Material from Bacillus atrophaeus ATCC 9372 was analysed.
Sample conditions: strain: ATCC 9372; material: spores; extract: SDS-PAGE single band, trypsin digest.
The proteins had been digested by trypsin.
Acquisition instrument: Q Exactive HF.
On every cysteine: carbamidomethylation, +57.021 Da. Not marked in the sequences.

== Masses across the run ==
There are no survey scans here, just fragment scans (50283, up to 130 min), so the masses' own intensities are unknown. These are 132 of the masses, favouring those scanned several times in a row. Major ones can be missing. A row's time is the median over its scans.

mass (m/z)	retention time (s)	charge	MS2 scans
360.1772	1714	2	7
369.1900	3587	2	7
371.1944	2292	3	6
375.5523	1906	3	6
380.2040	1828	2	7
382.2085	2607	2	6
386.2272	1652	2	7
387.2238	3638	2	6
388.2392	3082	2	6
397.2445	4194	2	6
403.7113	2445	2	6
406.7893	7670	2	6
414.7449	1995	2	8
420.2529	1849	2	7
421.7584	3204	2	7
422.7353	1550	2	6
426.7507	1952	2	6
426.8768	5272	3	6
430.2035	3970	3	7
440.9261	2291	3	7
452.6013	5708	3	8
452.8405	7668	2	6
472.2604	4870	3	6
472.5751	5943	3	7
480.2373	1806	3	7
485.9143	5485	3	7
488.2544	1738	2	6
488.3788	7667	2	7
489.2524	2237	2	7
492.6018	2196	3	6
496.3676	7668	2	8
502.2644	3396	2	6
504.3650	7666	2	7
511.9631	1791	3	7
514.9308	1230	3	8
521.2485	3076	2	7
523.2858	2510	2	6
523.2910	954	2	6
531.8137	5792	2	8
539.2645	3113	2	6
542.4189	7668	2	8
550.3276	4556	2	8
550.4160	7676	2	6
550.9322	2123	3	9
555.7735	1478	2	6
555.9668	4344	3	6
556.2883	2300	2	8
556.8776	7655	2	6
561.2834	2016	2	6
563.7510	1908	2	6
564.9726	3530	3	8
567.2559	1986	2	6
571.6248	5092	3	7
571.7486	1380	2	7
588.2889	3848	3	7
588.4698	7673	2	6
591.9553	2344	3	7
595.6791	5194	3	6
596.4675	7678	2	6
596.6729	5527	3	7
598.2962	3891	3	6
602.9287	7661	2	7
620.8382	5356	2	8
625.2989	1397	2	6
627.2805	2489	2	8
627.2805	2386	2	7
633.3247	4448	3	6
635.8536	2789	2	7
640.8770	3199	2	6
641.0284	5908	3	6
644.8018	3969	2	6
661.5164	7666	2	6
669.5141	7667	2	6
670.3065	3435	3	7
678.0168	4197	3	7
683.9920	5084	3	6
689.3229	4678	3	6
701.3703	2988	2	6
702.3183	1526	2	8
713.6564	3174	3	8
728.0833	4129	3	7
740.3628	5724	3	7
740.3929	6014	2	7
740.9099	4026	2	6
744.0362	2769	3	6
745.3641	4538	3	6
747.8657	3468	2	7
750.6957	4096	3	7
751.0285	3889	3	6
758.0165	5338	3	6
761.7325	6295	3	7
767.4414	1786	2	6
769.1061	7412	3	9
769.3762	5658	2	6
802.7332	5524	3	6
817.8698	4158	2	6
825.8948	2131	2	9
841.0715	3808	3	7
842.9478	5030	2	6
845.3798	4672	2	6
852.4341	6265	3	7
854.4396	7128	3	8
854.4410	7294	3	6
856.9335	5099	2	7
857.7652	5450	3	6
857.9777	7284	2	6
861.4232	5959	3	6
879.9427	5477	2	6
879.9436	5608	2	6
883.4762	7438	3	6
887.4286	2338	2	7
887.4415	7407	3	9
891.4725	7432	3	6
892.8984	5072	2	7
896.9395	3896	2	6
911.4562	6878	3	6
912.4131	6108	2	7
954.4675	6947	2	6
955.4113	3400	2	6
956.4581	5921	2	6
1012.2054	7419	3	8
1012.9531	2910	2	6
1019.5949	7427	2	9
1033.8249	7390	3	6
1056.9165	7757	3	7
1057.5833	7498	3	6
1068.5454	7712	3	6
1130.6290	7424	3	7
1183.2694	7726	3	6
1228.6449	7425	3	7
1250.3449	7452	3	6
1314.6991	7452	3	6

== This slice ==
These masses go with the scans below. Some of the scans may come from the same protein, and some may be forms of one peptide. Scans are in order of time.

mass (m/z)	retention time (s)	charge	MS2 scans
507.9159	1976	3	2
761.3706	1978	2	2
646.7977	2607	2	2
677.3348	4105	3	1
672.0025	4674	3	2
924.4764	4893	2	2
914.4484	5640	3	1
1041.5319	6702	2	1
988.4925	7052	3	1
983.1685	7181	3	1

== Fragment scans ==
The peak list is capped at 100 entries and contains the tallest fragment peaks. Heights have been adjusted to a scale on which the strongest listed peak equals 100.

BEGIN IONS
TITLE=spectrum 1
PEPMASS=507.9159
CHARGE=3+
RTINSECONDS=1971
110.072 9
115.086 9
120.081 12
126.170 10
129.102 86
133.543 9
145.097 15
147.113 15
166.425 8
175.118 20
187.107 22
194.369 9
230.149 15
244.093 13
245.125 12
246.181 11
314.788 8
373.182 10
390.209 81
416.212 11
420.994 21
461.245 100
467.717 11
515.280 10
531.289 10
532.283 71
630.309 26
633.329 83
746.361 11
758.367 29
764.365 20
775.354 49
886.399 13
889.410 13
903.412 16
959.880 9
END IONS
Peptide: TKADVDQMTAAGASR
How sure: 99%
What each peak is: 461.245 y5, 633.329 y7, 390.209 y4, 532.283 y6, 758.367 b7, 630.309 b6, 175.118 y1, 764.365 y8, 230.149 b2, 889.410 b8, 244.093 int DQ, 245.125 y2-NH3, 746.361 y8-H2O, 416.212 b4, 515.280 b5, 373.182 y4-NH3

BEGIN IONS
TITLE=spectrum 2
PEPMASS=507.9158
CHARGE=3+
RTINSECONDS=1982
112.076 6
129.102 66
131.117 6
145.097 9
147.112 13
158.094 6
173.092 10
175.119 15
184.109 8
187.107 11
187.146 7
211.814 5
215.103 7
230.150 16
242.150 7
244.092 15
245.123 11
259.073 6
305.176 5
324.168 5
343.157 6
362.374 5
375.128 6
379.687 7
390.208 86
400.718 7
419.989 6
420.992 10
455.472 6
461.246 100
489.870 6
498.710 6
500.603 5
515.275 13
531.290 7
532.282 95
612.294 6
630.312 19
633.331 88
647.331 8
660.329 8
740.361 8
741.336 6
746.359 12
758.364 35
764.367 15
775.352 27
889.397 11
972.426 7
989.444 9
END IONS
Same precursor as scan 1 and at about the same time. Recurring here: scan 1's b7, b8, y1, y4, y5, y6, y7 and y8.
Peptide: TKADVDQMTAAGASR
How sure: 99%
What each peak is: 461.246 y5, 532.282 y6, 633.331 y7, 390.208 y4, 758.364 b7, 630.312 b6, 230.150 b2, 244.092 int DQ, 764.367 y8, 175.119 y1, 515.275 b5, 746.359 y8-H2O, 187.107 int DV-CO, 245.123 y2-NH3, 889.397 b8, 173.092 int TA, 989.444 y10-H2O, 145.097 int TA-CO, 740.361 b7-H2O, 379.687 b7^2, 215.103 int DV, 158.094 y1-NH3, 612.294 b6-H2O, 741.336 b7-NH3

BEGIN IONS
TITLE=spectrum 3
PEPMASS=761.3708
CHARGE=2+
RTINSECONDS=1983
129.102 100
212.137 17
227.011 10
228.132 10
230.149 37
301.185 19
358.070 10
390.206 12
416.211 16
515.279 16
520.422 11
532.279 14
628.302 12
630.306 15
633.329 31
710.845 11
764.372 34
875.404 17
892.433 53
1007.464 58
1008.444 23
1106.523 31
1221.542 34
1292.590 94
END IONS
Same neutral mass as scan 1, at another charge and at about the same time. The peaks in common include that scan's b2, b4, b5, b6, y4, y6, y7 and y8.
Peptide: TKADVDQMTAAGASR
How sure: 99%
What each peak is: 1292.590 y13, 1007.464 y10, 892.433 y9, 230.149 b2, 764.372 y8, 1221.542 y12, 633.329 y7, 1106.523 y11, 301.185 b3, 212.137 b2-H2O, 875.404 y9-NH3, 515.279 b5, 416.211 b4, 630.306 b6, 532.279 y6, 390.206 y4, 710.845 y14^2

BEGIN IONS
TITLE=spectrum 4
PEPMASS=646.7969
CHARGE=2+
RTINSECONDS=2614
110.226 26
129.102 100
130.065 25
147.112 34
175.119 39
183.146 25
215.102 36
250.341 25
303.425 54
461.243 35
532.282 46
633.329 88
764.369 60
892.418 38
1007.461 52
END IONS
Compared with scan 2, this peptide measures about 229.15 Da lighter. Shared peaks include scan 2's y1, y5, y6, y7 and y8.
Peptide: ADVDQMTAAGASR
How sure: 99%
What each peak is: 633.329 y7, 764.369 y8, 1007.461 y10, 532.282 y6, 175.119 y1, 892.418 y9, 215.102 int DV, 461.243 y5

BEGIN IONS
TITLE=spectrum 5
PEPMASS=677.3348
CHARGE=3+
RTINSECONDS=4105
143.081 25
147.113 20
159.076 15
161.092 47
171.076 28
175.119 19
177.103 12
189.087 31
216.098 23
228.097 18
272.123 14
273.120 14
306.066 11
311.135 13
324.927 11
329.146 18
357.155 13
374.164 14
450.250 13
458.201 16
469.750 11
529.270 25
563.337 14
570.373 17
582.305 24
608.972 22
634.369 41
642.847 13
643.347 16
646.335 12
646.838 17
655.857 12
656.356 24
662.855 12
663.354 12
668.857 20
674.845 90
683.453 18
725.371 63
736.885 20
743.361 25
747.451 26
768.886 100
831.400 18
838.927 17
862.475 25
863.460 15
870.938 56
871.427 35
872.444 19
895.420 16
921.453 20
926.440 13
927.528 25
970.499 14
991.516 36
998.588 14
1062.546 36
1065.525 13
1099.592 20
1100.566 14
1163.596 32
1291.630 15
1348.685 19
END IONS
Peptide: TSTGFSTGGATAEDIALM[Oxidation]RK
How sure: 99%
What each peak is: 768.886 y15^2, 674.845 y13^2, 725.371 y14^2, 870.938 y17^2, 161.092 a2, 634.369 y5, 1062.546 y9, 991.516 y8, 1163.596 y10, 189.087 b2, 171.076 b2-H2O, 747.451 y6, 862.475 y7, 927.528 y8-CH4SO, 582.305 y10^2, 216.098 int TGG, 921.453 y18^2, 736.885 y15-CH4SO^2, 147.113 y1, 1348.685 y13, 683.453 y6-CH4SO, 329.146 b4-H2O, 646.838 y12^2 isotope, 570.373 y5-CH4SO, 838.927 y17-CH4SO^2, 643.347 y13-CH4SO^2 isotope, 159.076 int TG, 272.123 b3-H2O, 563.337 y4, 642.847 y13-CH4SO^2, 450.250 y3, 646.335 y12^2

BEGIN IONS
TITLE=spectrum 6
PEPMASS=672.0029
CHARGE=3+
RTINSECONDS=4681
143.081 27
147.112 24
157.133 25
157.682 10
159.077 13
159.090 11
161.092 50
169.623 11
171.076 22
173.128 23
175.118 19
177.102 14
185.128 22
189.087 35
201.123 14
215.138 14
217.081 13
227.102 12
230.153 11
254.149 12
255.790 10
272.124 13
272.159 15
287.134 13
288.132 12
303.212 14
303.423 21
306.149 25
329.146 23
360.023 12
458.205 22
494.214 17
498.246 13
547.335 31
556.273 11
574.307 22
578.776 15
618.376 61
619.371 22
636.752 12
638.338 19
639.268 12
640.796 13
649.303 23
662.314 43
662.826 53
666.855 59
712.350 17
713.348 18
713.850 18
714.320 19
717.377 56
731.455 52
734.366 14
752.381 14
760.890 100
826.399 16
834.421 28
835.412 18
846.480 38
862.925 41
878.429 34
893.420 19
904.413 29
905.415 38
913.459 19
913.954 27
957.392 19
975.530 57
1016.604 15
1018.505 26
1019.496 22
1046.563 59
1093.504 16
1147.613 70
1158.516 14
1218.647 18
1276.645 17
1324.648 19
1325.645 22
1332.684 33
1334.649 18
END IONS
Relative to scan 5, the neutral mass is about 16.00 Da lighter. The peaks in common include that scan's b2 and y1. Moved by the same mass: that scan's y4 to 547.335, y5 to 618.376, y6 to 731.455, y7 to 846.480, y8 to 975.530.
Peptide: TSTGFSTGGATAEDIALMRK
How sure: 99%
What each peak is: 760.890 y15^2, 1147.613 y10, 618.376 y5, 1046.563 y9, 666.855 y13^2, 975.530 y8, 717.377 y14^2, 731.455 y6, 161.092 a2, 862.925 y17^2, 846.480 y7, 189.087 b2, 1332.684 y13, 547.335 y4, 834.421 y16^2, 913.954 y18^2 isotope, 157.133 int IA-CO, 147.112 y1, 329.146 b4-H2O, 171.076 b2-H2O, 185.128 int IA, 574.307 y10^2, 913.459 y18^2, 638.338 y12^2, 1218.647 y11, 303.212 y2, 752.381 y15-NH3^2, 159.077 int TG, 272.124 b3-H2O, 287.134 int TGGA

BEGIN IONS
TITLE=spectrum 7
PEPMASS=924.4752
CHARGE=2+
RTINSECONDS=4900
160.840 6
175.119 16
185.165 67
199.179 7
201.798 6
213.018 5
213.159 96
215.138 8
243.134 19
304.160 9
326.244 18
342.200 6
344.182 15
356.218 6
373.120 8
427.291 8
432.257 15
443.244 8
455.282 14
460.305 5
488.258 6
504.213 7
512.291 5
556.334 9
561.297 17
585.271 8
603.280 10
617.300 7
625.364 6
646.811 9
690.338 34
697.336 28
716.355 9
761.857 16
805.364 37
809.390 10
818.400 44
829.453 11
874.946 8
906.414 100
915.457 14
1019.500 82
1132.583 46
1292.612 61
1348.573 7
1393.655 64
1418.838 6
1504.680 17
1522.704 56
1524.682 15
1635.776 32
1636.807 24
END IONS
Peptide: VIIETCLLTDEEKER
How sure: 99%
What each peak is: 906.414 y7, 213.159 b2, 1019.500 y8, 185.165 a2, 1393.655 y11, 1292.612 y10, 1522.704 y12, 1132.583 y9, 818.400 y13^2, 805.364 y6, 690.338 y5, 1635.776 y13, 697.336 y11^2, 243.134 int IE, 326.244 b3, 561.297 y4, 1504.680 y12-H2O, 761.857 y12^2, 175.119 y1, 432.257 y3, 344.182 int IET, 455.282 b4, 915.457 parent-H2O^2, 829.453 b7, 809.390 y13-H2O^2, 646.811 y10^2, 716.355 b6, 304.160 y2, 556.334 b5, 427.291 a4, 874.946 y14^2, 215.138 int LT, 504.213 int IETC, 356.218 int IIE

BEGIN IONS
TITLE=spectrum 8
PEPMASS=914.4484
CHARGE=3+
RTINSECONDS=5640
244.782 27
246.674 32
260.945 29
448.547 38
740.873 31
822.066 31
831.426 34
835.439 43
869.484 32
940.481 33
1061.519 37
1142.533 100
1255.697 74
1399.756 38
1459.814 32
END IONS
Peptide: TAGQVYNETDFDGSPALVKEQAMLR with an M+1 precursor
How sure: 60%
Lower-ranked matches: anything else, probability 40%
What each peak is: 1142.533 y20^2, 1255.697 y11, 1399.756 y13, 831.426 y15^2

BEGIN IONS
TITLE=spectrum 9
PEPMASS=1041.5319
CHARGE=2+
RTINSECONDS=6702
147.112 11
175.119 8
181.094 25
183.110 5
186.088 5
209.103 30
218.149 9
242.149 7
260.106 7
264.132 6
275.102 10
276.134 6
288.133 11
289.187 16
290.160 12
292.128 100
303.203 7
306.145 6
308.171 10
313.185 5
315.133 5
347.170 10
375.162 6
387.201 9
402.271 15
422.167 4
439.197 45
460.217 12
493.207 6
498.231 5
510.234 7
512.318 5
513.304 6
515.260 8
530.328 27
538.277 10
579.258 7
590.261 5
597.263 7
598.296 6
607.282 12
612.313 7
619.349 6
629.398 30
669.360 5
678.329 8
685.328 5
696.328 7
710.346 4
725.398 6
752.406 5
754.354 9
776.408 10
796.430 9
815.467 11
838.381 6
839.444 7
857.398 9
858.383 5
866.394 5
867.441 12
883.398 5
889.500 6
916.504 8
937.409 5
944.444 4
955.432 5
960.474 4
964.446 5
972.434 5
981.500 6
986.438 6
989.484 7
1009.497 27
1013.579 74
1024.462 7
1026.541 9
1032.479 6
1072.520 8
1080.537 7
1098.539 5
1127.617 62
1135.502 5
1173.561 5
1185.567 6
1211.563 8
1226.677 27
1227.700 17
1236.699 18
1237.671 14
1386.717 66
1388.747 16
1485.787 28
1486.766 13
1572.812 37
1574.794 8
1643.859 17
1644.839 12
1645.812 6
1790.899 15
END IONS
Peptide: YQFASVCVNPTWVQLAAK
How sure: 99%
What each peak is: 292.128 b2, 1013.579 y9, 1386.717 y12, 1127.617 y10, 439.197 b3, 1572.812 y14, 629.398 y6, 1485.787 y13, 1226.677 y11, 530.328 y5, 1643.859 y15, 289.187 y3, 402.271 y4, 147.112 y1, 288.133 int TW, 815.467 y7, 347.170 int QFA, 275.102 b2-NH3, 218.149 y2, 387.201 int TWV, 678.329 b6-H2O, 515.260 int TWVQ, 260.106 int VC, 579.258 b5-H2O, 612.313 int PTWVQ, 696.328 b6, 510.234 b4, 242.149 int QL, 597.263 b5, 264.132 a2, 276.134 int QF, 493.207 b4-NH3, 513.304 y5-NH3, 725.398 int PTWVQL, 306.145 int FAS, 955.432 b8, 313.185 int QLA, 422.167 b3-NH3

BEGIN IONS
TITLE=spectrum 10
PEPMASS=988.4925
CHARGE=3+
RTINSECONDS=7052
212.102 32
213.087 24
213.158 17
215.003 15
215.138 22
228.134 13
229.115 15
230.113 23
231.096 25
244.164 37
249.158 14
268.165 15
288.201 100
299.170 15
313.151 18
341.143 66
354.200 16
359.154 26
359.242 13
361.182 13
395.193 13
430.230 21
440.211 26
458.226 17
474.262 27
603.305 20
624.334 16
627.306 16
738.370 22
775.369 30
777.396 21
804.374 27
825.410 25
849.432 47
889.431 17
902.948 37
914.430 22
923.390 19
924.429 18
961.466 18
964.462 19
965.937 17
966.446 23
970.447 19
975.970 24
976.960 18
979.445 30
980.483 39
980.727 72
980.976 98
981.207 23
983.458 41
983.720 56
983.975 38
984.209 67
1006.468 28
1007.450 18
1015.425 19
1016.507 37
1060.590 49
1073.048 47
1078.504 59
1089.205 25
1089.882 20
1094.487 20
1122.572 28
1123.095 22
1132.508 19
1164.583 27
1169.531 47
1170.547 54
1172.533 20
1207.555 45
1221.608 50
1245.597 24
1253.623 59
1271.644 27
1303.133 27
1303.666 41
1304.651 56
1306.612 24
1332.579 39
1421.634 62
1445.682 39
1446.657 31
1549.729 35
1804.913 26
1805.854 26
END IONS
Peptide: GATEVDM[Oxidation]VINIAALKDVENDFVEADIR
How sure: 99%
What each peak is: 288.201 y2, 341.143 b4-H2O, 1421.634 y12, 1253.623 y22^2, 1078.504 y9, 849.432 y7, 1073.048 y19^2, 1207.555 y10, 1016.507 y18^2, 902.948 y16^2, 1549.729 y13, 212.102 b3-H2O, 775.369 y13^2, 1122.572 y20^2, 1303.133 y23^2, 474.262 y4, 359.154 b4, 440.211 b5-H2O, 1804.913 y16, 1306.612 y11, 1245.597 b23^2, 230.113 b3, 914.430 b9-H2O, 603.305 y5, 964.462 y8, 458.226 b5, 299.170 int NIA

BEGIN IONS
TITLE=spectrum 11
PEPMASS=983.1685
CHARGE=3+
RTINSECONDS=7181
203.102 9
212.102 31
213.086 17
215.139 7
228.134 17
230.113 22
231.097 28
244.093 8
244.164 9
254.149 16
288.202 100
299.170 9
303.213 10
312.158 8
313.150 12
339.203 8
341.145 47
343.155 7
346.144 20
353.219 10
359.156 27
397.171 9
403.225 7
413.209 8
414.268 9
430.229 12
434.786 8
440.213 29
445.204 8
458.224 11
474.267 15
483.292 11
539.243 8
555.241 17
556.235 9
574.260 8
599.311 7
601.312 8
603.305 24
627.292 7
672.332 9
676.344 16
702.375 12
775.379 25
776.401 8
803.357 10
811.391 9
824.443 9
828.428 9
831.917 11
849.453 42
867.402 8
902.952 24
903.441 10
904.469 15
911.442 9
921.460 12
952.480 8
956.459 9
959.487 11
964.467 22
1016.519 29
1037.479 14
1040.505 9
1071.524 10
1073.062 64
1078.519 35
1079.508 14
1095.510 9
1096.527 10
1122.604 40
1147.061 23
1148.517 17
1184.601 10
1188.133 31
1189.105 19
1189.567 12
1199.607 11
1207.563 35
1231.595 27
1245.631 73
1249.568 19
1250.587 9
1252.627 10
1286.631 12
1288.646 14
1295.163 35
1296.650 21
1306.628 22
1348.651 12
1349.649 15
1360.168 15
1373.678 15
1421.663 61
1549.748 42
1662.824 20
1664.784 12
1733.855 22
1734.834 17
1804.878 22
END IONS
Relative to scan 10, the neutral mass is about 15.97 Da lighter. Shared peaks include scan 10's y11, y12, y13, y13^2, y16, y16^2, y18^2 and y19^2. Moved by the same mass, divided by the ion's charge: that scan's y22^2 to 1245.631, y23^2 to 1295.163.
Peptide: GATEVDMVINIAALKDVENDFVEADIR
How sure: 90%
What each peak is: 288.202 y2, 1245.631 y22^2, 1073.062 y19^2, 1421.663 y12, 341.145 b4-H2O, 1549.748 y13, 849.453 y7, 1122.604 y20^2, 1295.163 y23^2, 1207.563 y10, 1078.519 y9, 1188.133 y21^2, 212.102 b3-H2O, 440.213 b5-H2O, 1016.519 y18^2, 231.097 int TE, 359.156 b4, 775.379 y13^2, 902.952 y16^2, 603.305 y5, 230.113 b3, 1733.855 y15, 1306.628 y11, 1804.878 y16, 964.467 y8, 1662.824 y14, 346.144 int VDM, 213.086 int TE-H2O, 228.134 int IN, 555.241 b6-H2O, 474.267 y4, 1189.567 y10-H2O, 1286.631 y23-NH3^2, 430.229 a5, 702.375 y6, 831.917 y14^2, 458.224 b5, 959.487 y17^2, 803.357 b8, 299.170 int NIA, 203.102 int TE-CO, 244.093 int EN, 403.225 y3

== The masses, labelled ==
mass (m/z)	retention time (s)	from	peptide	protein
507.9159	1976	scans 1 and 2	TKADVDQMTAAGASR	deoC
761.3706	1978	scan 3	TKADVDQMTAAGASR	deoC
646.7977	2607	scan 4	ADVDQMTAAGASR	deoC
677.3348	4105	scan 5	TSTGFSTGGATAEDIALM[Oxidation]RK	deoC
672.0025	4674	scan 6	TSTGFSTGGATAEDIALMRK	deoC
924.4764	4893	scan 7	VIIETCLLTDEEKER	deoC
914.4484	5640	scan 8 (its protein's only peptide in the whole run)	TAGQVYNETDFDGSPALVKEQAMLR with an M+1 precursor (uncertain)	YfhO family protein (A0ABM5LU42), if the peptide is right (rests on one peptide)
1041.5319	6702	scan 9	YQFASVCVNPTWVQLAAK	deoC
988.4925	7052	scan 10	GATEVDM[Oxidation]VINIAALKDVENDFVEADIR	deoC
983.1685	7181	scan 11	GATEVDMVINIAALKDVENDFVEADIR	deoC

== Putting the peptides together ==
- Scans 1, 2, 3, 4, 5, 6, 7, 9, 10 and 11: 6 peptides of Deoxyribose-phosphate aldolase (deoC, A0ABM5M2S3). These scans cover residues 30-47, 83-109, 123-137, 152-171 and 187-201 of its 222 residues.